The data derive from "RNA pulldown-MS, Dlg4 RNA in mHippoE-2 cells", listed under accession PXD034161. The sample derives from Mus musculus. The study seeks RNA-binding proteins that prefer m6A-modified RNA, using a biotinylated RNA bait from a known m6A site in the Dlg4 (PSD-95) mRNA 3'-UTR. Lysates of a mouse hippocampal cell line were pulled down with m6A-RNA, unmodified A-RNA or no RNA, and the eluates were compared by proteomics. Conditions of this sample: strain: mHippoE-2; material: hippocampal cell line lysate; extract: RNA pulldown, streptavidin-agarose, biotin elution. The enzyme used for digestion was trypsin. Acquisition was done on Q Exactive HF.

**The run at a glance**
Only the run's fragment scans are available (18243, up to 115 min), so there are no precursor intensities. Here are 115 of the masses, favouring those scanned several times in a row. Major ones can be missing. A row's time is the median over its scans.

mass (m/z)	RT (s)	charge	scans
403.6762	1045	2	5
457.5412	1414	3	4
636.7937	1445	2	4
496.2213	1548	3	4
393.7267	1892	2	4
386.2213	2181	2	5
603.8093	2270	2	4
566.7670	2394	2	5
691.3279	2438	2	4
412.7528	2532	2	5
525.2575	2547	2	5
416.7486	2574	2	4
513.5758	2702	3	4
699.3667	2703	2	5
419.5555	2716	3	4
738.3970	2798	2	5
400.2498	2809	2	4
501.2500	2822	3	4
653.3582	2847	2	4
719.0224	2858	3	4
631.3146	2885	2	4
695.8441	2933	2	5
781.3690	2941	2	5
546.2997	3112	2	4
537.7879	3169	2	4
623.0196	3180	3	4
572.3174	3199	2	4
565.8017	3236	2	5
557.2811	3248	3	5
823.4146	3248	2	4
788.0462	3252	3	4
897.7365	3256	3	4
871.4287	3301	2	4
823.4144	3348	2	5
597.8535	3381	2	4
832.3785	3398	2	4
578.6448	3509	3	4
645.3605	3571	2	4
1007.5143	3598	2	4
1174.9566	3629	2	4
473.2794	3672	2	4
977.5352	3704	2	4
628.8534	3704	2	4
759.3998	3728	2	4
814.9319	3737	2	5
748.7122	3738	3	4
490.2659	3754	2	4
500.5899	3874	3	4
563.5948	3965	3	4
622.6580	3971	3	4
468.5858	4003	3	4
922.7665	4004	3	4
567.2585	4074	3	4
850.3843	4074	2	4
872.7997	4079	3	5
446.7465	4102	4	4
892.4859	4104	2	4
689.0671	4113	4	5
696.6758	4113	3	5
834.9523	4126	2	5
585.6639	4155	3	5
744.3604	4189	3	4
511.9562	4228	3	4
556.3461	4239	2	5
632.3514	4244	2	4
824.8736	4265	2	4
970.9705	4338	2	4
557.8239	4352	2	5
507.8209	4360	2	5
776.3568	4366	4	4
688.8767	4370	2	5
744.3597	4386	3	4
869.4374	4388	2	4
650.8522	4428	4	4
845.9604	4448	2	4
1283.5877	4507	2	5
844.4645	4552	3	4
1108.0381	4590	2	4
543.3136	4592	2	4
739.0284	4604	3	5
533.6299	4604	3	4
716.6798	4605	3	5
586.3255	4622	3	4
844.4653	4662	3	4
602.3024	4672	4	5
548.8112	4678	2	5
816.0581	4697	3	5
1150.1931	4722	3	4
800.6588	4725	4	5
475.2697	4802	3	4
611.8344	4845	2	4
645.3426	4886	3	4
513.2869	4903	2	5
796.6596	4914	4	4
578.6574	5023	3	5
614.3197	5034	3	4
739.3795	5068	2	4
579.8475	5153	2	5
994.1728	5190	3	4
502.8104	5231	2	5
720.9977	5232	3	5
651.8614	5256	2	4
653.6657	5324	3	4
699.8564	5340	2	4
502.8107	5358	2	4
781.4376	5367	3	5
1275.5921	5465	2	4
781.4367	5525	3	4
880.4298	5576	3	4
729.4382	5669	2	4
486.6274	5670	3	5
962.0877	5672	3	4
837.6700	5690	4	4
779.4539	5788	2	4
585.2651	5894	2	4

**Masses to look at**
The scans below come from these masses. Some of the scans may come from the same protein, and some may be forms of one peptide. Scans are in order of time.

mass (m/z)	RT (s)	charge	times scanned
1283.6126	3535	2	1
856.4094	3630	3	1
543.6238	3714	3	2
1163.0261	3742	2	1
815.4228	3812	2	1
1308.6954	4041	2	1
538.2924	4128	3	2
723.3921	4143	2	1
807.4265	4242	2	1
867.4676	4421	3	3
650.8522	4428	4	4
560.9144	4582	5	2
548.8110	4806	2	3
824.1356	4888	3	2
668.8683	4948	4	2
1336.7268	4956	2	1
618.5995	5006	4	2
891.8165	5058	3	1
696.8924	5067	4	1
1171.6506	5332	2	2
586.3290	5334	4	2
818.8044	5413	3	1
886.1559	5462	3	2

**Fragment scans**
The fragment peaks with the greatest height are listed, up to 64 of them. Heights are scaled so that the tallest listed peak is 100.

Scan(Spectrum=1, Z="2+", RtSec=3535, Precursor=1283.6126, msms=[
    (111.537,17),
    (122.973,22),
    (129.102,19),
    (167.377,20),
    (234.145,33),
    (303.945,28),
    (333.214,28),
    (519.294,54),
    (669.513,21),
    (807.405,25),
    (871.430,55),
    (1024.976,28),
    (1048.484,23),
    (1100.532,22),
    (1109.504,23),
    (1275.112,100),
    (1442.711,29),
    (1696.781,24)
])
Labelled peaks: p-NH3 2+ at 1275.112, b7 at 871.430, y4 at 519.294, y2 at 234.145, y3 at 333.214, b9 at 1100.532, y1-H2O at 129.102
Putative peptide: IKETHFDTQNNISTMSAEWVSK - toss-up
Protein: ATP-dependent DNA/RNA helicase DHX36 (Dhx36, Q8VHK9), if the peptide is right

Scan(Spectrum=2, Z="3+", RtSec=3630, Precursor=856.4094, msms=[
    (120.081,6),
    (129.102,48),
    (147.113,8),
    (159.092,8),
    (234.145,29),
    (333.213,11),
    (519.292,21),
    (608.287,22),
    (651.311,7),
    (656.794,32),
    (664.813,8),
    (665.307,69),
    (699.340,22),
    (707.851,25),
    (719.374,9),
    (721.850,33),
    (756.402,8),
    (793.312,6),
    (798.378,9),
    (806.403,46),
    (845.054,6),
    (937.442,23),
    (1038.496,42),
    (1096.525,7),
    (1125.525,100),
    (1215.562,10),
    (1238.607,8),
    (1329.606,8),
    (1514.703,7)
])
Labelled peaks: y10 at 1125.525, b11 2+ at 665.307, y1-H2O at 129.102, y7 at 806.403, y9 at 1038.496, b12 2+ at 721.850, b11-NH3 2+ at 656.794, y2 at 234.145, y8 at 937.442, b10 2+ at 608.287, y4 at 519.292, y3 at 333.213, b10 at 1215.562, y14 2+ at 798.378, y6 at 719.374, b6 at 756.402, b11 at 1329.606, y11 at 1238.607, y1 at 147.113, immonium W at 159.092, immonium F at 120.081
Putative peptide: IKETHFDTQN(+0.98)NISTMSAEWVSK - likely; IKETHFDTQ(+0.98)NNISTMSAEWVSK - long shot
The peaks do not settle the modification site.
Protein: ATP-dependent DNA/RNA helicase DHX36 (Dhx36, Q8VHK9)

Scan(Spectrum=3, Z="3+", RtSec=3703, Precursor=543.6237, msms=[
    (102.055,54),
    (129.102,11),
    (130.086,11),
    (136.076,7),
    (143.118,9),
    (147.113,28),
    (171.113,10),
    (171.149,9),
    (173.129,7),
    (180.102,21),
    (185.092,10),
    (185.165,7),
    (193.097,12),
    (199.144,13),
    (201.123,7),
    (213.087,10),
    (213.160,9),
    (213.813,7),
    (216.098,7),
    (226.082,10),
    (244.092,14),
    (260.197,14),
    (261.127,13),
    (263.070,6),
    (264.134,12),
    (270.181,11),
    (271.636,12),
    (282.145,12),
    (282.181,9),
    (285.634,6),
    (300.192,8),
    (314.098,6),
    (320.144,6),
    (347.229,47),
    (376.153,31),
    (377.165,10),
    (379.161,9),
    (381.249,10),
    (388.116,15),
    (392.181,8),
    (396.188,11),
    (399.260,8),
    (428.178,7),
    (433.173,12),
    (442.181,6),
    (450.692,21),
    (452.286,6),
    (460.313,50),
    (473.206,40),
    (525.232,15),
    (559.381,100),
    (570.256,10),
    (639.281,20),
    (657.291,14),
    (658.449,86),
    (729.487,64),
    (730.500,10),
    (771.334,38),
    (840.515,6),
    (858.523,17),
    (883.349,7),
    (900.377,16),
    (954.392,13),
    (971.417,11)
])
Labelled peaks: y5 at 559.381, y6 at 658.449, y7 at 729.487, immonium E at 102.055, y4 at 460.313, y3 at 347.229, b4 at 473.206, b7 at 771.334, b3 at 376.153, y1 at 147.113, b6-H2O at 639.281, y8 at 858.523, b8 at 900.377, int PPSNE at 525.232, b6 at 657.291, y2 at 260.197, int NE at 244.092, int VV at 199.144, b9-NH3 at 954.392, b2 at 261.127, int PPS-H2O at 264.134, int PPS at 282.145, int PPSN at 396.188, int AVV at 270.181, y1-H2O at 129.102, b9 at 971.417, y1-NH3 at 130.086, int DP at 213.087, int NE-H2O at 226.082, int PS at 185.092, b5 at 570.256, int AV at 171.113, int AV-CO at 143.118, int VLS-H2O at 282.181, int VV-CO at 171.149, int VL at 213.160, int VVLS at 399.260, int VLS at 300.192, int LS-CO at 173.129, b8-NH3 at 883.349, int VL-CO at 185.165, int NE-CO at 216.098, int LS at 201.123, int PSNE at 428.178, y8-H2O at 840.515, int M(+15.99)D at 263.070
Putative peptide: LM(+15.99)DPPSNEAVVLSIK - near certain
Protein: ATP-dependent DNA/RNA helicase DHX36 (Dhx36, Q8VHK9)

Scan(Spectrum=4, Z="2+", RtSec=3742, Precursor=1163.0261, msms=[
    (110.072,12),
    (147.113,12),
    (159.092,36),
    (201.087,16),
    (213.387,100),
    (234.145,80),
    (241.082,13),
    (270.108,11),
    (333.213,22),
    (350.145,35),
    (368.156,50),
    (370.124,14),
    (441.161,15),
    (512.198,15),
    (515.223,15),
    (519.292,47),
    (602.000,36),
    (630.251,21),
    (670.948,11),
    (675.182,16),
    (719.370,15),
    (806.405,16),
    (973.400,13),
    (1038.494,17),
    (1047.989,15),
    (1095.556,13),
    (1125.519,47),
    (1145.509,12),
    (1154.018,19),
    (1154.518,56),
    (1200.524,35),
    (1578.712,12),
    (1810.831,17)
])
Labelled peaks: y2 at 234.145, p-NH3 2+ at 1154.518, b3 at 368.156, y4 at 519.292, y10 at 1125.519, immonium W at 159.092, b3-H2O at 350.145, b10 at 1200.524, y3 at 333.213, b5 at 630.251, p-H2O 2+ at 1154.018, y16 at 1810.831, y9 at 1038.494, y7 at 806.405, int AE at 201.087, y6 at 719.370, y18 2+ at 1047.989, b4 at 515.223, b8 at 973.400, immonium H at 110.072, y1 at 147.113
Putative peptide: ETHFDTQNNISTMSAEWVSK - near certain
Protein: ATP-dependent DNA/RNA helicase DHX36 (Dhx36, Q8VHK9)

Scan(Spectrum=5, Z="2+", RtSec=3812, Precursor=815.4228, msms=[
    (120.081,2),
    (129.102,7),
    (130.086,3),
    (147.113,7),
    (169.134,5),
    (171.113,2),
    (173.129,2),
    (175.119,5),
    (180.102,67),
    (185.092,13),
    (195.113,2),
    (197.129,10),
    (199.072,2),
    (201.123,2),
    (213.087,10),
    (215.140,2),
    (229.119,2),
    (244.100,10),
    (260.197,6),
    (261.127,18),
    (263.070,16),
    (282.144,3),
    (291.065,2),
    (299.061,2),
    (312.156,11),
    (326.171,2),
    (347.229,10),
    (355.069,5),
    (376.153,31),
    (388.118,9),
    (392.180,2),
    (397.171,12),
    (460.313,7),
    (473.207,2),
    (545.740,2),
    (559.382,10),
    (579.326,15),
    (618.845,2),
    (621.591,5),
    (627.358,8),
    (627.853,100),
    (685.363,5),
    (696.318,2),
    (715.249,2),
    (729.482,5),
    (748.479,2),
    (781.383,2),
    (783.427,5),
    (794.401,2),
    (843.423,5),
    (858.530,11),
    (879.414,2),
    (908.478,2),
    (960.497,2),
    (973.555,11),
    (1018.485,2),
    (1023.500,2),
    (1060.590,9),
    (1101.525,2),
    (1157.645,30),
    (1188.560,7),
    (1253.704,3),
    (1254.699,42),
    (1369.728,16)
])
Compared with scan 3, the neutral mass is about 0.98 Da heavier. Recurring here: that scan's b4, y1, y2, y3, y4, y5, y7 and y8.
Labelled peaks: y12 2+ at 627.853, y12 at 1254.699, b3 at 376.153, y11 at 1157.645, b2 at 261.127, int M(+15.99)D at 263.070, y13 at 1369.728, y11 2+ at 579.326, int PS at 185.092, int DPPS at 397.171, y9 at 973.555, y8 at 858.530, b3-CH4SO at 312.156, y3 at 347.229, b2-CH4SO at 197.129, y5 at 559.382, int DP at 213.087, y10 at 1060.590, y1 at 147.113, y4 at 460.313, y1-H2O at 129.102, y2 at 260.197, y13 2+ at 685.363, y7 at 729.482, p-CH4SO 2+ at 783.427, int PPS at 282.144, y1-NH3 at 130.086, y12-H2O 2+ at 618.845, b4 at 473.207, int LS at 201.123, int AV at 171.113, int PP at 195.113, int LS-CO at 173.129
Putative peptide: LM(+15.99)DPPSN(+0.98)EAVVLSIK - near certain
Protein: ATP-dependent DNA/RNA helicase DHX36 (Dhx36, Q8VHK9)

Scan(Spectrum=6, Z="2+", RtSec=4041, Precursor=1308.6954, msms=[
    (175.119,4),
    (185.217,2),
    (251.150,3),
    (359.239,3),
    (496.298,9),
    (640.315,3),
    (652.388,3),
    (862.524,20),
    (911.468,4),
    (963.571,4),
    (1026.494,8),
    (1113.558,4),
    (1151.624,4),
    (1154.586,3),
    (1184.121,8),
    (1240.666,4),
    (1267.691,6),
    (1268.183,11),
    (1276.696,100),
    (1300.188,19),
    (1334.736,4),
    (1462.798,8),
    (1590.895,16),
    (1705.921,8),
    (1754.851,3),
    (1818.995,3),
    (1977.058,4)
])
Labelled peaks: p-CH4SO 2+ at 1276.696, y8 at 862.524, p-NH3 2+ at 1300.188, y14 at 1590.895, y4 at 496.298, y13 at 1462.798, y15 at 1705.921, b9 at 1026.494, y12 at 1334.736, y18 at 1977.058, b8 at 911.468, y1 at 175.119, y9 at 963.571, y16 at 1818.995, y6 at 652.388, b10 at 1154.586, b2 at 251.150, y3 at 359.239, b15 at 1754.851, b5 at 640.315
Putative peptide: HLM(+15.99)ELSALDKQEELTPLGVHLAR - near certain
Protein: ATP-dependent DNA/RNA helicase DHX36 (Dhx36, Q8VHK9)

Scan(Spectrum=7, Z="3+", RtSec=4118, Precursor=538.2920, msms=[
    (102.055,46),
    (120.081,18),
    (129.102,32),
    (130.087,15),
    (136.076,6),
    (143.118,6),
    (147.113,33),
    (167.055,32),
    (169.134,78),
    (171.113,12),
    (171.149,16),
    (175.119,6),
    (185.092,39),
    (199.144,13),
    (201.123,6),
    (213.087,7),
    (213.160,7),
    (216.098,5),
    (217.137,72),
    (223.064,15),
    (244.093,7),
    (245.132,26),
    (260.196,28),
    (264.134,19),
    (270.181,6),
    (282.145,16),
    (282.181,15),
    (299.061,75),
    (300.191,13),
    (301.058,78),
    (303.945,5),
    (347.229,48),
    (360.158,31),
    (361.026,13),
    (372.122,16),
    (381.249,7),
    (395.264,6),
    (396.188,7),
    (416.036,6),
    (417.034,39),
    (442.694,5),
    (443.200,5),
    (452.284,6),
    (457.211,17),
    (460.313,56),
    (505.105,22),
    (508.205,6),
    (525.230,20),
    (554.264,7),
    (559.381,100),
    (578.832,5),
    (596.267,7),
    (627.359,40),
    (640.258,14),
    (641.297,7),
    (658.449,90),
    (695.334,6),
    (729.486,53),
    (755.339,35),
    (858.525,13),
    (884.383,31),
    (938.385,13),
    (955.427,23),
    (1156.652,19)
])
Relative to scan 3, the neutral mass is about 16.00 Da lighter. Recurring here: scan 3's y1, y2, y3, y4, y5, y6, y7 and y8. Shifted by that mass: scan 3's b2 to 245.132, b3 to 360.158, b4 to 457.211, b5 to 554.264, b6 to 641.297.
Labelled peaks: y5 at 559.381, y6 at 658.449, a2 at 217.137, y4 at 460.313, y7 at 729.486, y3 at 347.229, immonium E at 102.055, y12 2+ at 627.359, int PS at 185.092, b7 at 755.339, y1 at 147.113, y1-H2O at 129.102, b8 at 884.383, b3 at 360.158, y2 at 260.196, b2 at 245.132, b9 at 955.427, int PPSNE at 525.230, int PPS-H2O at 264.134, y11 at 1156.652, b4 at 457.211, int PPS at 282.145, int VV-CO at 171.149, int VLS-H2O at 282.181, y1-NH3 at 130.087, b9-NH3 at 938.385, int VLS at 300.191, int VV at 199.144, y8 at 858.525, int AV at 171.113, int VL at 213.160, int PPSNEA at 596.267, b6 at 641.297, int PPSN at 396.188, b5 at 554.264, int DP at 213.087, int NE at 244.093, int LS at 201.123, int AVV at 270.181, int AV-CO at 143.118, int NE-CO at 216.098, y11 2+ at 578.832
Putative peptide: LMDPPSNEAVVLSIK - near certain
Protein: ATP-dependent DNA/RNA helicase DHX36 (Dhx36, Q8VHK9)

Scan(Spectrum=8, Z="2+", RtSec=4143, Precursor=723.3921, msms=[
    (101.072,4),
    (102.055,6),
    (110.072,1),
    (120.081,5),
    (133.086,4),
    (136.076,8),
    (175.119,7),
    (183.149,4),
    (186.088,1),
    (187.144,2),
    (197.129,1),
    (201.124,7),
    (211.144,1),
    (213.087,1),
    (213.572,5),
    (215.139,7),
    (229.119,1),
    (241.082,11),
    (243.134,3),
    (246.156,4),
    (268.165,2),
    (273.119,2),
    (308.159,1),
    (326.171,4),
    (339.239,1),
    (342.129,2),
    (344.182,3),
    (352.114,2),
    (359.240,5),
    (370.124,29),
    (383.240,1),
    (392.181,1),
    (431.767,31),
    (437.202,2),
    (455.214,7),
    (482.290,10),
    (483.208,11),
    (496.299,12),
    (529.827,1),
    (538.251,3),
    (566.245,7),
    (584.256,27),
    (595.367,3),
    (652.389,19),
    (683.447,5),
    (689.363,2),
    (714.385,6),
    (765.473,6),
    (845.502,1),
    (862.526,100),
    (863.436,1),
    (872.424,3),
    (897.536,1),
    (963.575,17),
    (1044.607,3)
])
Relative to scan 6, this peptide measures about 1170.61 Da lighter. The peaks in common include that scan's y1, y3, y4, y6, y8 and y9. Shifted by that mass: that scan's b15 to 584.256 (b5 here).
Labelled peaks: y8 at 862.526, y8 2+ at 431.767, b3 at 370.124, b5 at 584.256, y6 at 652.389, y9 at 963.575, y4 at 496.299, b2 at 241.082, b4 at 483.208, y9 2+ at 482.290, b5-H2O at 566.245, y1 at 175.119, int LT at 215.139, a4 at 455.214, p-H2O 2+ at 714.385, y7 at 765.473, immonium E at 102.055, y3 at 359.240, y2 at 246.156, immonium Q at 101.072, int ELT-H2O at 326.171, int PL-CO at 183.149, int ELT at 344.182, y5 at 595.367, int EL at 243.134, int LT-CO at 187.144, int PLG at 268.165, a3 at 342.129, b3-H2O at 352.114, y7 2+ at 383.240, a2 at 213.087, int PL at 211.144, immonium H at 110.072, y10-H2O 2+ at 529.827, int LT-H2O at 197.129, y8-NH3 at 845.502
Putative peptide: (-17.03)-QEELTPLGVHLAR - near certain
Protein: ATP-dependent DNA/RNA helicase DHX36 (Dhx36, Q8VHK9)

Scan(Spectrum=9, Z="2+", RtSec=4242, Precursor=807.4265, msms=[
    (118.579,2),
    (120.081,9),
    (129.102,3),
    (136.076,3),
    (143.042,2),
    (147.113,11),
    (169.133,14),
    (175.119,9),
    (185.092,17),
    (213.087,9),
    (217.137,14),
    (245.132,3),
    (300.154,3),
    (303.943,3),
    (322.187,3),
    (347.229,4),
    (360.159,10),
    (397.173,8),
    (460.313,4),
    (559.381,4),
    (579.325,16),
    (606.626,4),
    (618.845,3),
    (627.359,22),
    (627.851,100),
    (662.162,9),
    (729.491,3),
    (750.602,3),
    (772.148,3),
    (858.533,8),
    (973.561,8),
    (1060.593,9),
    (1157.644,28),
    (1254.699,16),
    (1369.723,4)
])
Against scan 7, this peptide measures about 0.98 Da heavier. Shared peaks include scan 7's b2, b3, y1, y3, y4, y5, y7 and y8. Moved by the same mass, divided by the ion's charge: scan 7's y11 to 1157.644, y11 2+ to 579.325, y12 2+ to 627.851.
Labelled peaks: y12 2+ at 627.851, y11 at 1157.644, int PS at 185.092, y11 2+ at 579.325, y12 at 1254.699, a2 at 217.137, y1 at 147.113, b3 at 360.159, y10 at 1060.593, int DP at 213.087, int DPPS at 397.173, y8 at 858.533, y9 at 973.561, y4 at 460.313, y13 at 1369.723, y3 at 347.229, y5 at 559.381, y7 at 729.491, y12-H2O 2+ at 618.845, int EAV at 300.154, b2 at 245.132, y1-H2O at 129.102
Putative peptide: LMDPPSN(+0.98)EAVVLSIK - near certain
Protein: ATP-dependent DNA/RNA helicase DHX36 (Dhx36, Q8VHK9)

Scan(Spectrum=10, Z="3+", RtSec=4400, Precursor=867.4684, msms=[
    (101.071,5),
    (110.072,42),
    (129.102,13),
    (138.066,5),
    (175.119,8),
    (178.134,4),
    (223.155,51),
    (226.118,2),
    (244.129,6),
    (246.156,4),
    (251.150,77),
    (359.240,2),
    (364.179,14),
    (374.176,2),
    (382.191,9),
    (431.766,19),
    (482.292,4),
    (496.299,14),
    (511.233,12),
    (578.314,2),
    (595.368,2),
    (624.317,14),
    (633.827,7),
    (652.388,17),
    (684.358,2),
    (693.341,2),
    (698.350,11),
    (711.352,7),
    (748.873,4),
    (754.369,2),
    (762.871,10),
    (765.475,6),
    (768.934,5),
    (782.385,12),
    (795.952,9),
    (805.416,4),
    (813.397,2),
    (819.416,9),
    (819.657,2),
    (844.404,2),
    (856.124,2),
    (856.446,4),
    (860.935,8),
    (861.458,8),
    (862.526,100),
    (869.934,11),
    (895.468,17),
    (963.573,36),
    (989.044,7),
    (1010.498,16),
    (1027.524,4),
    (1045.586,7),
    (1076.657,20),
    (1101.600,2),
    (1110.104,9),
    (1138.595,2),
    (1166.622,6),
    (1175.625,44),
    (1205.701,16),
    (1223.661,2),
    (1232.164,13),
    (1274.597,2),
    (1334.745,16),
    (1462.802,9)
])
Relative to scan 6, the neutral mass is about 15.99 Da lighter. Recurring here: that scan's y1, y3, y4, y6, y8, y9, y12 and y13. Shifted by that mass: scan 6's b5 to 624.317, b8 to 895.468, b9 to 1010.498, b10 to 1138.595.
Labelled peaks: y8 at 862.526, b2 at 251.150, a2 at 223.155, y21 2+ at 1175.625, immonium H at 110.072, y9 at 963.573, y10 at 1076.657, y8 2+ at 431.766, b8 at 895.468, y6 at 652.388, y12 at 1334.745, b9 at 1010.498, y11 at 1205.701, b5 at 624.317, b3-H2O at 364.179, y4 at 496.299, y22 2+ at 1232.164, b7 at 782.385, b4 at 511.233, b15 2+ at 869.934, b12 2+ at 698.350, b13 2+ at 762.871, y20 2+ at 1110.104, b14 2+ at 819.416, y13 at 1462.802, b3 at 382.191, y14 2+ at 795.952, p-H2O 3+ at 861.458, y1 at 175.119, b15-H2O 2+ at 860.935, b11 2+ at 633.827, b6 at 711.352, y19 2+ at 1045.586, y18 2+ at 989.044, y21-H2O 2+ at 1166.622, y7 at 765.475, int DK at 244.129, immonium Q at 101.071, y2 at 246.156, y9 2+ at 482.292, y3 at 359.240, y22-NH3 2+ at 1223.661, b10 at 1138.595, y20-NH3 2+ at 1101.600, b6-H2O at 693.341, y5 at 595.368, int LME at 374.176
Putative peptide: HLMELSALDKQEELTPLGVHLAR - near certain
Protein: ATP-dependent DNA/RNA helicase DHX36 (Dhx36, Q8VHK9)

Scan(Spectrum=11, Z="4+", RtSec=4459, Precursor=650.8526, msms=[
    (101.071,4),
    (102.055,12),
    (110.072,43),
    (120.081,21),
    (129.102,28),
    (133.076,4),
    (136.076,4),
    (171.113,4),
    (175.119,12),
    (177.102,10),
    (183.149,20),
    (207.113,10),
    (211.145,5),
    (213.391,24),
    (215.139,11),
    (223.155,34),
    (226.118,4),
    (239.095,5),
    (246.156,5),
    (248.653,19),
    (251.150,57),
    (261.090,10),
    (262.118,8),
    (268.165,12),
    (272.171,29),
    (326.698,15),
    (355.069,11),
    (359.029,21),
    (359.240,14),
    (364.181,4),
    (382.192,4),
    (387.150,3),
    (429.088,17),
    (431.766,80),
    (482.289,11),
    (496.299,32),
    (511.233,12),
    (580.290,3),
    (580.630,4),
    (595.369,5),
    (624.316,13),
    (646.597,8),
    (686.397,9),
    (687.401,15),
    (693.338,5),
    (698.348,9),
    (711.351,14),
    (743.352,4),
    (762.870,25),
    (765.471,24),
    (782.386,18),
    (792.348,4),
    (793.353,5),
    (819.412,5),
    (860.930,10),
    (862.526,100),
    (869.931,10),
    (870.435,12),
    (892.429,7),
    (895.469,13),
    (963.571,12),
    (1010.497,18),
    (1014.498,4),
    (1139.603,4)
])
Same neutral mass as scan 10, in a different charge state. The peaks in common include that scan's y3, y4, y5, y7, y8, y8 2+, y9 and y9 2+.
Labelled peaks: y8 at 862.526, y8 2+ at 431.766, b2 at 251.150, immonium H at 110.072, a2 at 223.155, y4 at 496.299, b13 2+ at 762.870, y7 at 765.471, int PL-CO at 183.149, y4 2+ at 248.653, b7 at 782.386, b9 at 1010.497, y6 2+ at 326.698, y3 at 359.240, b6 at 711.351, b8 at 895.469, b5 at 624.316, b15 2+ isotope at 870.435, y1 at 175.119, int PLG at 268.165, y9 at 963.571, immonium E at 102.055, b4 at 511.233, int LT at 215.139, y9 2+ at 482.289, int ME at 261.090, b15-H2O 2+ at 860.930, b15 2+ at 869.931, b12 2+ at 698.348, p-NH3 4+ at 646.597, y5 at 595.369, y2 at 246.156, b14 2+ at 819.412, int PL at 211.145, b6-H2O at 693.338, b3 at 382.192, b15 3+ isotope at 580.630, immonium Q at 101.071, b3-H2O at 364.181, int LG at 171.113, b15 3+ at 580.290, int QEE at 387.150
Putative peptide: HLMELSALDKQEELTPLGVHLAR - near certain
Protein: ATP-dependent DNA/RNA helicase DHX36 (Dhx36, Q8VHK9)

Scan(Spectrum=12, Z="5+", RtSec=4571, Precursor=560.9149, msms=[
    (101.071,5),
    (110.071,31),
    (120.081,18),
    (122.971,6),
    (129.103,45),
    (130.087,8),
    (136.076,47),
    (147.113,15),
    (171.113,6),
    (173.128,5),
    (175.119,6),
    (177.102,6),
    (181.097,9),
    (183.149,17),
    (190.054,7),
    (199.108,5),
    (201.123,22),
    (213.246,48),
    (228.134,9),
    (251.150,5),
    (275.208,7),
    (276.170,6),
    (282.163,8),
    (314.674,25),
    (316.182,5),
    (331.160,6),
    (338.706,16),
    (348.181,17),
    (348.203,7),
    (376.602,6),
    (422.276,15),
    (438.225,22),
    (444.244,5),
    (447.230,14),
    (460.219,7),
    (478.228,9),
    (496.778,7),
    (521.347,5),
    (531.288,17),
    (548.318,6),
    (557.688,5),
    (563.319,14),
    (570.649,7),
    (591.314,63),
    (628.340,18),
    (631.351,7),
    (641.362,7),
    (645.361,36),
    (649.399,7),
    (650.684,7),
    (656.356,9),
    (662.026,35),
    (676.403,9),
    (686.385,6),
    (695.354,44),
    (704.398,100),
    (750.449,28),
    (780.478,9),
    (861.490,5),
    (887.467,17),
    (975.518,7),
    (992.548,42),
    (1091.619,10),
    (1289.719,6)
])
Labelled peaks: b6 at 704.398, b5 at 591.314, y1-H2O at 129.103, int PLHSLM(+15.99) at 695.354, y8 at 992.548, y11 2+ at 645.361, y17 3+ at 662.026, immonium H at 110.071, y6 at 750.449, int SL at 201.123, immonium F at 120.081, y15 2+ at 887.467, y3 at 422.276, y1 at 147.113, a5 at 563.319, y9 at 1091.619, b4 at 478.228, a6 at 676.403, int QV at 228.134, int PT-H2O at 181.097, y1-NH3 at 130.087, y2 at 275.208, int PLH at 348.203, b15 3+ at 570.649, y8 2+ at 496.778, b4-H2O at 460.219, y8-NH3 at 975.518, y5 at 649.399, b6-H2O at 686.385, y11 at 1289.719, b3 at 331.160, int PLHSL at 548.318, int PT-CO at 171.113, int KF at 276.170, int SL-CO at 173.128, y7-NH3 at 861.490, int PT at 199.108, int LH at 251.150, immonium Q at 101.071, y4 at 521.347
Putative peptide: SDKFLIIPLHSLM(+15.99)PTVNQTQVFKK - near certain
Protein: ATP-dependent DNA/RNA helicase DHX36 (Dhx36, Q8VHK9)

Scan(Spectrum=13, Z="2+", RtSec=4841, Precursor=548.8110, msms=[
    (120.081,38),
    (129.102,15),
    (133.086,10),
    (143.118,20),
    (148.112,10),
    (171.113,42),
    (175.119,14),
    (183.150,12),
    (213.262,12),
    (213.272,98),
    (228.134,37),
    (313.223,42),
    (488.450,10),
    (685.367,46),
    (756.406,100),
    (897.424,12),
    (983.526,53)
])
Labelled peaks: y6 at 756.406, y9 at 983.526, y5 at 685.367, b2 at 171.113, immonium F at 120.081, b3 at 228.134, a2 at 143.118, y1 at 175.119
Putative peptide: LGGIAYFLSR - near certain
Protein: ATP-dependent DNA/RNA helicase DHX36 (Dhx36, Q8VHK9)

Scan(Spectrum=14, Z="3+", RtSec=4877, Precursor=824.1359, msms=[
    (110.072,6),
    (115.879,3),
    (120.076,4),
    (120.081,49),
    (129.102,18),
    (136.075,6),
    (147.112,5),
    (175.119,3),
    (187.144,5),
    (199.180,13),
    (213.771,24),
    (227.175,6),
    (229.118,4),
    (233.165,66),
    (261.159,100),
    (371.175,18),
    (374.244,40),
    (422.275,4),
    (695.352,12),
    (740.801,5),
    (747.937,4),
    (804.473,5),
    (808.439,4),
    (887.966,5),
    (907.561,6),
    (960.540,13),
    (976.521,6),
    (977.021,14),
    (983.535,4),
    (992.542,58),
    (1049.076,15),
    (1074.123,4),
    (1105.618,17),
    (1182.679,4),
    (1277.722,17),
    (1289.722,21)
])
Relative to scan 12, this peptide measures about 330.15 Da lighter. The peaks in common include scan 12's y1, y3, y8 and y11. Moved by the same mass: scan 12's b5 to 261.159 (b2 here), b6 to 374.244 (b3 here).
Labelled peaks: b2 at 261.159, a2 at 233.165, y8 at 992.542, immonium F at 120.081, b3 at 374.244, y11 at 1289.722, y1-H2O at 129.102, y19 2+ at 1105.618, y18 2+ at 1049.076, int LI-CO at 199.180, int PLHSLM(+15.99) at 695.352, int LI at 227.175, immonium H at 110.072, y1 at 147.112, y3 at 422.275, y17-H2O 2+ at 983.535
Putative peptide: FLIIPLHSLM(+15.99)PTVNQTQVFKK - very likely
Protein: ATP-dependent DNA/RNA helicase DHX36 (Dhx36, Q8VHK9)

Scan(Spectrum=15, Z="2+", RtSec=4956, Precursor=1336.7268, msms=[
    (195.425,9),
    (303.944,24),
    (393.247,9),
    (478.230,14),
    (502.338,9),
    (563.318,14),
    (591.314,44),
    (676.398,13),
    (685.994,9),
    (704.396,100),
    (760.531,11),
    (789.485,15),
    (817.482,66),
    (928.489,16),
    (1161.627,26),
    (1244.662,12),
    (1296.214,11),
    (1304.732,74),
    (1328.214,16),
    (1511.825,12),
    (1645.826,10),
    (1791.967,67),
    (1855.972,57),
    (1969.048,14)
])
Relative to scan 12, this peptide measures about 128.10 Da lighter. Recurring here: scan 12's b4, b5 and b6. Moved by the same mass: scan 12's y4 to 393.247 (y3 here), y11 to 1161.627 (y10 here).
Labelled peaks: b6 at 704.396, p-CH4SO 2+ at 1304.732, b16-NH3 at 1791.967, b7 at 817.482, y16 at 1855.972, b5 at 591.314, y10 at 1161.627, p-NH3 2+ at 1328.214, y16 2+ at 928.489, a7 at 789.485, b4 at 478.230, a5 at 563.318, y17 at 1969.048, a6 at 676.398, b13 at 1511.825, y11-CH4SO at 1244.662, y14 at 1645.826, int KFLI at 502.338, y3 at 393.247
Putative peptide: SDKFLIIPLHSLM(+15.99)PTVNQTQVFK - very likely
Protein: ATP-dependent DNA/RNA helicase DHX36 (Dhx36, Q8VHK9)

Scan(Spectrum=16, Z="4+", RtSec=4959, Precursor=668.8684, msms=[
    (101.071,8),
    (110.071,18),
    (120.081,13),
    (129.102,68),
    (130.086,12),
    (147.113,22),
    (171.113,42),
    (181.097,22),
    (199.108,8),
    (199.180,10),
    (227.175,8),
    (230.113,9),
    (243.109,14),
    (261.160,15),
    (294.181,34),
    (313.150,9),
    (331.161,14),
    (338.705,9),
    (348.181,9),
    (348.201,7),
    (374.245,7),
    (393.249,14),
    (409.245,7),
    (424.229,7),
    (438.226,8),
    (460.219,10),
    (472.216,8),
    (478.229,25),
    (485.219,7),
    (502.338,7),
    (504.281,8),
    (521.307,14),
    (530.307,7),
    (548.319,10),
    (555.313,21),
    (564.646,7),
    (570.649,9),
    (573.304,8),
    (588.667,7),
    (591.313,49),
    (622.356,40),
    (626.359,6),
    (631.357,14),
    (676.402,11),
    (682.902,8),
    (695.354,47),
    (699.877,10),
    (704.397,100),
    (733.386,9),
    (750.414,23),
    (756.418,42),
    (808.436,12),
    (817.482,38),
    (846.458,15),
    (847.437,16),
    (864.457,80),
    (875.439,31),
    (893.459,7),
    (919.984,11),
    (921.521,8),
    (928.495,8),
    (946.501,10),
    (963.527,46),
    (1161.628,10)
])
The same neutral mass as scan 15, at another charge and at about the same time. The peaks in common include scan 15's b4, b5, b6, b7, y3, y10 and y16 2+.
Labelled peaks: b6 at 704.397, y7 at 864.457, y1-H2O at 129.102, b5 at 591.313, int PLHSLM(+15.99) at 695.354, y8 at 963.527, int PT-CO at 171.113, b13 2+ at 756.418, y5 at 622.356, b7 at 817.482, y2 at 294.181, b4 at 478.229, y6 at 750.414, y1 at 147.113, int PT-H2O at 181.097, immonium H at 110.071, y7-NH3 at 847.437, y4 2+ at 261.160, y3 at 393.249, y4 at 521.307, int NQ at 243.109, b3 at 331.161, immonium F at 120.081, y1-NH3 at 130.086, a6 at 676.402, y16-NH3 2+ at 919.984, int LI-CO at 199.180, y8-NH3 at 946.501, b4-H2O at 460.219, y10 at 1161.628, int PLHSL at 548.319, y6-NH3 at 733.386, b3-H2O at 313.150, b15 3+ at 570.649, int QT at 230.113, int PT at 199.108, int NQTQ at 472.216, y16 2+ at 928.495, b12 2+ at 682.902, immonium Q at 101.071, y4-NH3 at 504.281, b5-H2O at 573.304, int LI at 227.175, int FLI at 374.245, int KFLI at 502.338, int PLH at 348.201, int HSLM(+15.99) at 485.219, b7 2+ at 409.245, b11 2+ at 626.359
Putative peptide: SDKFLIIPLHSLM(+15.99)PTVNQTQVFK - near certain
Protein: ATP-dependent DNA/RNA helicase DHX36 (Dhx36, Q8VHK9)

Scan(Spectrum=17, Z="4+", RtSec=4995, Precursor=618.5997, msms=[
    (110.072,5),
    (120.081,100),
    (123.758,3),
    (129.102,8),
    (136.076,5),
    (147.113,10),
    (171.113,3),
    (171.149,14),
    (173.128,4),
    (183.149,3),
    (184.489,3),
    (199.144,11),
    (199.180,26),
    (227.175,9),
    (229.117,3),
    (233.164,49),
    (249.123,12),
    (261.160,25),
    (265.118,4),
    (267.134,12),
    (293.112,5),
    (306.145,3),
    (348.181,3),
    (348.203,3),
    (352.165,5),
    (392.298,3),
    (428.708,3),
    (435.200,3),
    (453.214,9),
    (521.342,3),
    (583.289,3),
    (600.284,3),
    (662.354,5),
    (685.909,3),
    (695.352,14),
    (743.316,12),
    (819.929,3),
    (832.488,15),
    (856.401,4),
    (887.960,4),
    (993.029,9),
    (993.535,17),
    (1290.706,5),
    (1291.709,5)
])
Against scan 14, the neutral mass is about 0.98 Da heavier. Recurring here: that scan's b2 and y1. Moved by the same mass: scan 14's y8 to 993.535, y11 to 1290.706.
Labelled peaks: immonium F at 120.081, a2 at 233.164, int LI-CO at 199.180, b2 at 261.160, y8 at 993.535, int PLHSLM(+15.99) at 695.352, y1 at 147.113, y17 2+ at 993.029, int LI at 227.175, y1-H2O at 129.102, immonium H at 110.072, y17 3+ at 662.354, y11 isotope at 1291.709, y11 at 1290.706, y15 2+ at 887.960, y4 at 521.342, int PLH at 348.203
Putative peptide: FLIIPLHSLM(+15.99)PTVN(+0.98)QTQVFKK - toss-up; FLIIPLHSLM(+15.99)PTVNQ(+0.98)TQVFKK - long shot; FLIIPLHSLM(+15.99)PTVNQTQ(+0.98)VFKK - long shot
The peaks do not settle the modification site.
Protein: ATP-dependent DNA/RNA helicase DHX36 (Dhx36, Q8VHK9), if the peptide is right

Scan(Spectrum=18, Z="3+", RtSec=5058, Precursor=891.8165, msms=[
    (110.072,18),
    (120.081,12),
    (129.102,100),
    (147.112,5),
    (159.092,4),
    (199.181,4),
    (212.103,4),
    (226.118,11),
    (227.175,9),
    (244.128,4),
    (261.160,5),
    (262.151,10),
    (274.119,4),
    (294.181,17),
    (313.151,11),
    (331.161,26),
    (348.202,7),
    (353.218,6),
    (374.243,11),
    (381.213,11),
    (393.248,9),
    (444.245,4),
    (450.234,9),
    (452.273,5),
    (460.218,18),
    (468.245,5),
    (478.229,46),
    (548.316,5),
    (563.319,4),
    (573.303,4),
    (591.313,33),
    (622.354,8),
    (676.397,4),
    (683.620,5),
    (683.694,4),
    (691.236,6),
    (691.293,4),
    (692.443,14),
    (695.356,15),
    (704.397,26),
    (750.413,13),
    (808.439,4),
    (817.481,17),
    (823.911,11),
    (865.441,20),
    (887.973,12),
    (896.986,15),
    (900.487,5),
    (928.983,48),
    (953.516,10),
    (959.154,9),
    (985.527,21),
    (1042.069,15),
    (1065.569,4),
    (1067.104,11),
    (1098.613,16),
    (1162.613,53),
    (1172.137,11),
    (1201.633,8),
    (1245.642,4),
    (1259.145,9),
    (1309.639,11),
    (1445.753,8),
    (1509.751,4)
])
Compared with scan 16, the neutral mass is about 0.98 Da heavier. Shared peaks include that scan's b6, b7, y1, y2, y3, y4 2+, y5 and y6. Shifted by that mass, divided by the ion's charge: scan 16's y7 to 865.441, y10 to 1162.613, y16 2+ to 928.983.
Labelled peaks: y1-H2O at 129.102, y10 at 1162.613, y16 2+ at 928.983, b4 at 478.229, b5 at 591.313, b3 at 331.161, b6 at 704.397, y17 2+ at 985.527, y7 at 865.441, immonium H at 110.072, b4-H2O at 460.218, b7 at 817.481, y2 at 294.181, y19 2+ at 1098.613, y18 2+ at 1042.069, int PLHSLM(+15.99) at 695.356, y16-CH4SO 2+ at 896.986, y6 at 750.413, immonium F at 120.081, b3-H2O at 313.151, y11 at 1309.639, int FLI at 374.243, y20 2+ at 1172.137, y14 2+ at 823.911, b17-H2O 2+ at 953.516, a4 at 450.234, y3 at 393.248, int LI at 227.175, y5 at 622.354, y13-CH4SO at 1445.753, int PLH at 348.202, y4 2+ at 261.160, y1 at 147.112, int PLHSL at 548.316, y11-CH4SO at 1245.642, y9 at 1065.569, int LI-CO at 199.181, a5 at 563.319, a6 at 676.397, b5-H2O at 573.303, y13 at 1509.751, int DK at 244.128
Putative peptide: SDKFLIIPLHSLM(+15.99)PTVN(+0.98)QTQVFK - near certain
Protein: ATP-dependent DNA/RNA helicase DHX36 (Dhx36, Q8VHK9)

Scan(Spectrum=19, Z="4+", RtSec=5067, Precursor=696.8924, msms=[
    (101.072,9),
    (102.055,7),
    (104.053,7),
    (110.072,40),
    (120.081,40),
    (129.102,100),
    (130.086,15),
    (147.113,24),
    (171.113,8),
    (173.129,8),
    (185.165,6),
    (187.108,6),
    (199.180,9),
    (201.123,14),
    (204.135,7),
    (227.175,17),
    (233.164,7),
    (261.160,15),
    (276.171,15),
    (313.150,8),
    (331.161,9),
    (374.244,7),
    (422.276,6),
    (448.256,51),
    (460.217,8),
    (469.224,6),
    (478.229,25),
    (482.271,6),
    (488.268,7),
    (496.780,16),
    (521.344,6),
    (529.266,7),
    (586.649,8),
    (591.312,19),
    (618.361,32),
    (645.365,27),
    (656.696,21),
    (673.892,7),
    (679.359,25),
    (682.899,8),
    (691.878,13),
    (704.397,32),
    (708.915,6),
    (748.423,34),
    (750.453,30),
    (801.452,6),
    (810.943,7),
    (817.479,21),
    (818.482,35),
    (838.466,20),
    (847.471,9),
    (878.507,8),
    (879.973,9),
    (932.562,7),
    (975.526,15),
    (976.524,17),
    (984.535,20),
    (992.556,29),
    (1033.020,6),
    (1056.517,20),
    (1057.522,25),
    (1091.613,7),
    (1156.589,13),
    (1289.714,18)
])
Compared with scan 12, the neutral mass is about 16.00 Da lighter. Recurring here: scan 12's y3, y4, y6, y8, y8 2+, y9, y11 and y11 2+. Moved by the same mass, divided by the ion's charge: that scan's y17 3+ to 656.696.
Labelled peaks: y1-H2O at 129.102, immonium H at 110.072, immonium F at 120.081, b13 2+ at 748.423, b6 at 704.397, y6 at 750.453, y8 at 992.556, y11 2+ at 645.365, b4 at 478.229, int PLHSLM at 679.359, y1 at 147.113, b7 at 817.479, y17 3+ at 656.696, y17 2+ at 984.535, b15-H2O 2+ at 838.466, b5 at 591.312, y11 at 1289.714, y8-NH3 isotope at 976.524, int LI at 227.175, y8 2+ at 496.780, int FL at 261.160, int KF at 276.171, y1-NH3 at 130.086, y8-NH3 at 975.526, int SL at 201.123, int LI-CO at 199.180, b3 at 331.161, immonium Q at 101.072, b15 2+ at 847.471, b3-H2O at 313.150, b12 2+ at 682.899, y15 3+ at 586.649, b4-H2O at 460.217, int SL-CO at 173.129, y7 at 878.507, b12-H2O 2+ at 673.892, immonium M at 104.053, y14 2+ at 810.943, int FL-CO at 233.164, y9 at 1091.613, y8-NH3 2+ at 488.268, int FLI at 374.244, y3 at 422.276, int HSLM at 469.224, y4 at 521.344
Putative peptide: SDKFLIIPLHSLMPTVNQTQVFKK - near certain
Protein: ATP-dependent DNA/RNA helicase DHX36 (Dhx36, Q8VHK9)
Likely also present: KLPSDVTEGEVISLGLPFGK (3+, m/z 696.05): y2 at 204.135, y4 at 448.256, y6 at 618.361, y8 at 818.482, b10 at 1056.517

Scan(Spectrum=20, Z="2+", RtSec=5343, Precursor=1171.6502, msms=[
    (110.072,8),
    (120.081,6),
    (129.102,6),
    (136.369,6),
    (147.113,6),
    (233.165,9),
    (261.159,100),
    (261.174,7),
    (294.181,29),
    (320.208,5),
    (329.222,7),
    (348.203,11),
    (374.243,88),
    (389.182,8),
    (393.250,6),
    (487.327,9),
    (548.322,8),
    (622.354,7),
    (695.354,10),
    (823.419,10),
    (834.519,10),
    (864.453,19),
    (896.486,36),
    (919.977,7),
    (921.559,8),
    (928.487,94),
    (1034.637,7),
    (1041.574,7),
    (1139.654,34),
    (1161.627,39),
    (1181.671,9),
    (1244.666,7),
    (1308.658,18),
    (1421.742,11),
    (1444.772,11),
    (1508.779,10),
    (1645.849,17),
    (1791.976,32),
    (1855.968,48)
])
Relative to scan 14, this peptide measures about 128.10 Da lighter. Recurring here: that scan's b2, b3 and y1. Shifted by that mass, divided by the ion's charge: scan 14's y3 to 294.181 (y2 here), y8 to 864.453 (y7 here), y11 to 1161.627 (y10 here), y19 2+ to 1041.574 (y18 2+ here).
Labelled peaks: b2 at 261.159, y16 2+ at 928.487, b3 at 374.243, y16 at 1855.968, y10 at 1161.627, y16-CH4SO 2+ at 896.486, p-CH4SO 2+ at 1139.654, y16-CH4SO at 1791.976, y2 at 294.181, y7 at 864.453, y11 at 1308.658, y13-CH4SO at 1444.772, int PLH at 348.203, y12 at 1421.742, y13 at 1508.779, y14 2+ at 823.419, int PLHSLM(+15.99) at 695.354, b7 at 834.519, b4 at 487.327, a2 at 233.165, b10 at 1181.671, immonium H at 110.072, int PLHSL at 548.322, b8 at 921.559, y5 at 622.354, y11-CH4SO at 1244.666, y18 2+ at 1041.574, y16-NH3 2+ at 919.977, b9 at 1034.637, y3 at 393.250, immonium F at 120.081, y1 at 147.113, y1-H2O at 129.102
Putative peptide: FLIIPLHSLM(+15.99)PTVNQTQVFK - near certain
Protein: ATP-dependent DNA/RNA helicase DHX36 (Dhx36, Q8VHK9)

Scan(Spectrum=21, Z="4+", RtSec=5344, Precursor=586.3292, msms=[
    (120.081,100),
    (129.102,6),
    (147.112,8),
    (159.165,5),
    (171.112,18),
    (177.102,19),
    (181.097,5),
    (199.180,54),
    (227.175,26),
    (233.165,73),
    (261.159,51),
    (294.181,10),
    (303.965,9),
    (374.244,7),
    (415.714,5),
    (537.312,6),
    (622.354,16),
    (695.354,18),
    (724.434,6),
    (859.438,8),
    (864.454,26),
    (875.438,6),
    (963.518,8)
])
Same neutral mass as scan 20, in a different charge state and at about the same time. Shared peaks include that scan's b2, b3, y1, y2, y5 and y7.
Labelled peaks: immonium F at 120.081, a2 at 233.165, int LI-CO at 199.180, b2 at 261.159, int LI at 227.175, y7 at 864.454, int PLHSLM(+15.99) at 695.354, y5 at 622.354, y2 at 294.181, y8 at 963.518, y1 at 147.112, b3 at 374.244, y1-H2O at 129.102
Putative peptide: FLIIPLHSLM(+15.99)PTVNQTQVFK - very likely
Protein: ATP-dependent DNA/RNA helicase DHX36 (Dhx36, Q8VHK9)

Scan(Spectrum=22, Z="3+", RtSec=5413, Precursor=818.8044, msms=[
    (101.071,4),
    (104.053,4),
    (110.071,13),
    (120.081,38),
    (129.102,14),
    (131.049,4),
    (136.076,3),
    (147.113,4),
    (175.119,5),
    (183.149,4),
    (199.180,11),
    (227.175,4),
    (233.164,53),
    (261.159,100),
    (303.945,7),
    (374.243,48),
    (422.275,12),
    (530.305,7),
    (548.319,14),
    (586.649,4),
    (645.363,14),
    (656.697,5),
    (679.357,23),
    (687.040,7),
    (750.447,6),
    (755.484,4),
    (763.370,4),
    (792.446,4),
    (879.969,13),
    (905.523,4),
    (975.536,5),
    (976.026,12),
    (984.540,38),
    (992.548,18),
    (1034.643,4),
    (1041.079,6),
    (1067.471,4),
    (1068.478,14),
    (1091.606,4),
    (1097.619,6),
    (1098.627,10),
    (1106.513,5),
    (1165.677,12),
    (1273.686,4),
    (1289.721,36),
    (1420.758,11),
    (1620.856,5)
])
Compared with scan 14, this peptide measures about 15.99 Da lighter. Recurring here: that scan's b2, b3, y1, y3, y8 and y11. Moved by the same mass, divided by the ion's charge: that scan's y18 2+ to 1041.079, y19 2+ to 1097.619.
Labelled peaks: b2 at 261.159, a2 at 233.164, b3 at 374.243, y17 2+ at 984.540, immonium F at 120.081, y11 at 1289.721, int PLHSLM at 679.357, y8 at 992.548, int PLHSL at 548.319, y11 2+ at 645.363, y1-H2O at 129.102, immonium H at 110.071, b10 at 1165.677, y17-NH3 2+ at 976.026, y3 at 422.275, y12 at 1420.758, int LI-CO at 199.180, y19 2+ at 1097.619, y6 at 750.447, y18 2+ at 1041.079, y14 at 1620.856, b9 at 1034.643, y1 at 147.113, int LI at 227.175, immonium M at 104.053, y9 at 1091.606, immonium Q at 101.071
Putative peptide: FLIIPLHSLMPTVNQTQVFKK - near certain
Protein: ATP-dependent DNA/RNA helicase DHX36 (Dhx36, Q8VHK9)

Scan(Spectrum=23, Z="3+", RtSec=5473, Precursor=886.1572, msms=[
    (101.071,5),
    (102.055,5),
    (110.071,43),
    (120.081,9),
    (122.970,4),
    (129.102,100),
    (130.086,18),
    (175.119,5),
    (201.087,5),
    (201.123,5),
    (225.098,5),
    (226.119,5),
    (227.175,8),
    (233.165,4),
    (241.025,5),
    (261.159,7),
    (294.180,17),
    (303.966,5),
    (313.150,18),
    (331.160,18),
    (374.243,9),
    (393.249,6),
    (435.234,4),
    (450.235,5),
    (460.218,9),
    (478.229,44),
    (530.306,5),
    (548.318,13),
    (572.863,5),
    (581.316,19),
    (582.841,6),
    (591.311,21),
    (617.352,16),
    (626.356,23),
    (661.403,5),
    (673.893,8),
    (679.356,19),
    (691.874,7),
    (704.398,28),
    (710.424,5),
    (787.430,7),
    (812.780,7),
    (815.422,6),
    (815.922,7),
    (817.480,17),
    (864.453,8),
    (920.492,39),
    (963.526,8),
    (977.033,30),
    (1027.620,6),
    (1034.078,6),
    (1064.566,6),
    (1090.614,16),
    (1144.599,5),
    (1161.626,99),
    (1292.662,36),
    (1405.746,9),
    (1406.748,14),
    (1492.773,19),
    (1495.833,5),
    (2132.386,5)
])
Compared with scan 15, this peptide measures about 15.99 Da lighter. Recurring here: scan 15's b4, b5, b6, b7, y3 and y10. Shifted by that mass, divided by the ion's charge: that scan's b13 to 1495.833, y16 2+ to 920.492.
Labelled peaks: y1-H2O at 129.102, y10 at 1161.626, b4 at 478.229, immonium H at 110.071, y16 2+ at 920.492, y11 at 1292.662, y17 2+ at 977.033, b6 at 704.398, b11 2+ at 626.356, b5 at 591.311, int PLHSLM at 679.356, y13 at 1492.773, y10 2+ at 581.316, b3-H2O at 313.150, y1-NH3 at 130.086, b3 at 331.160, y2 at 294.180, b7 at 817.480, b11-H2O 2+ at 617.352, y12 isotope at 1406.748, int PLHSL at 548.318, int FLI at 374.243, immonium F at 120.081, b4-H2O at 460.218, y12 at 1405.746, b12-H2O 2+ at 673.893, int LI at 227.175, y8 at 963.526, y7 at 864.453, y14 2+ isotope at 815.922, y4 2+ at 261.159, y3 at 393.249, y14 2+ at 815.422, b9 at 1027.620, b10 2+ at 582.841, y9 at 1064.566, immonium Q at 101.071, a4 at 450.235, b13 at 1495.833, y10-NH3 at 1144.599, int HS at 225.098, int SL at 201.123, int PLHS at 435.234
Putative peptide: SDKFLIIPLHSLMPTVNQTQVFK - near certain
Protein: ATP-dependent DNA/RNA helicase DHX36 (Dhx36, Q8VHK9)

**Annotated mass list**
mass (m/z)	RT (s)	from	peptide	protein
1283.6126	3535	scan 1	IKETHFDTQNNISTMSAEWVSK (uncertain)	Dhx36, if the peptide is right
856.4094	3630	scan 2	IKETHFDTQN(+0.98)NISTMSAEWVSK (site uncertain)	Dhx36
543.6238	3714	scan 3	LM(+15.99)DPPSNEAVVLSIK	Dhx36
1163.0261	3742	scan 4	ETHFDTQNNISTMSAEWVSK	Dhx36
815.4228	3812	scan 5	LM(+15.99)DPPSN(+0.98)EAVVLSIK	Dhx36
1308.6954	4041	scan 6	HLM(+15.99)ELSALDKQEELTPLGVHLAR	Dhx36
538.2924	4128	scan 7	LMDPPSNEAVVLSIK	Dhx36
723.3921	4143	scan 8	(-17.03)-QEELTPLGVHLAR	Dhx36
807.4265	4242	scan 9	LMDPPSN(+0.98)EAVVLSIK	Dhx36
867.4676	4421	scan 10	HLMELSALDKQEELTPLGVHLAR	Dhx36
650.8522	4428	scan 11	HLMELSALDKQEELTPLGVHLAR	Dhx36
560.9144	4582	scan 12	SDKFLIIPLHSLM(+15.99)PTVNQTQVFKK	Dhx36
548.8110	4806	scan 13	LGGIAYFLSR	Dhx36
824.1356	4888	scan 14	FLIIPLHSLM(+15.99)PTVNQTQVFKK	Dhx36
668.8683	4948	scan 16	SDKFLIIPLHSLM(+15.99)PTVNQTQVFK	Dhx36
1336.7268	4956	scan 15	SDKFLIIPLHSLM(+15.99)PTVNQTQVFK	Dhx36
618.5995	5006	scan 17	FLIIPLHSLM(+15.99)PTVN(+0.98)QTQVFKK (uncertain)	Dhx36, if the peptide is right
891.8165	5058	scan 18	SDKFLIIPLHSLM(+15.99)PTVN(+0.98)QTQVFK	Dhx36
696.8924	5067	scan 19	SDKFLIIPLHSLMPTVNQTQVFKK	Dhx36
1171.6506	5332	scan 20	FLIIPLHSLM(+15.99)PTVNQTQVFK	Dhx36
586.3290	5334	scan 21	FLIIPLHSLM(+15.99)PTVNQTQVFK	Dhx36
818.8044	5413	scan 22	FLIIPLHSLMPTVNQTQVFKK	Dhx36
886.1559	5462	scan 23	SDKFLIIPLHSLMPTVNQTQVFK	Dhx36

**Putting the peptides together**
- Scans 2, 3, 4, 5, 6, 7, 8, 9, 10, 11, 12, 13, 14, 15, 16, 18, 19, 20, 21, 22 and 23: 10 peptides of ATP-dependent DNA/RNA helicase DHX36 (Dhx36, Q8VHK9). These scans cover residues 509-532, 565-586 and 641-688 of its 1001 residues. Scans 1 and 17 may belong here too.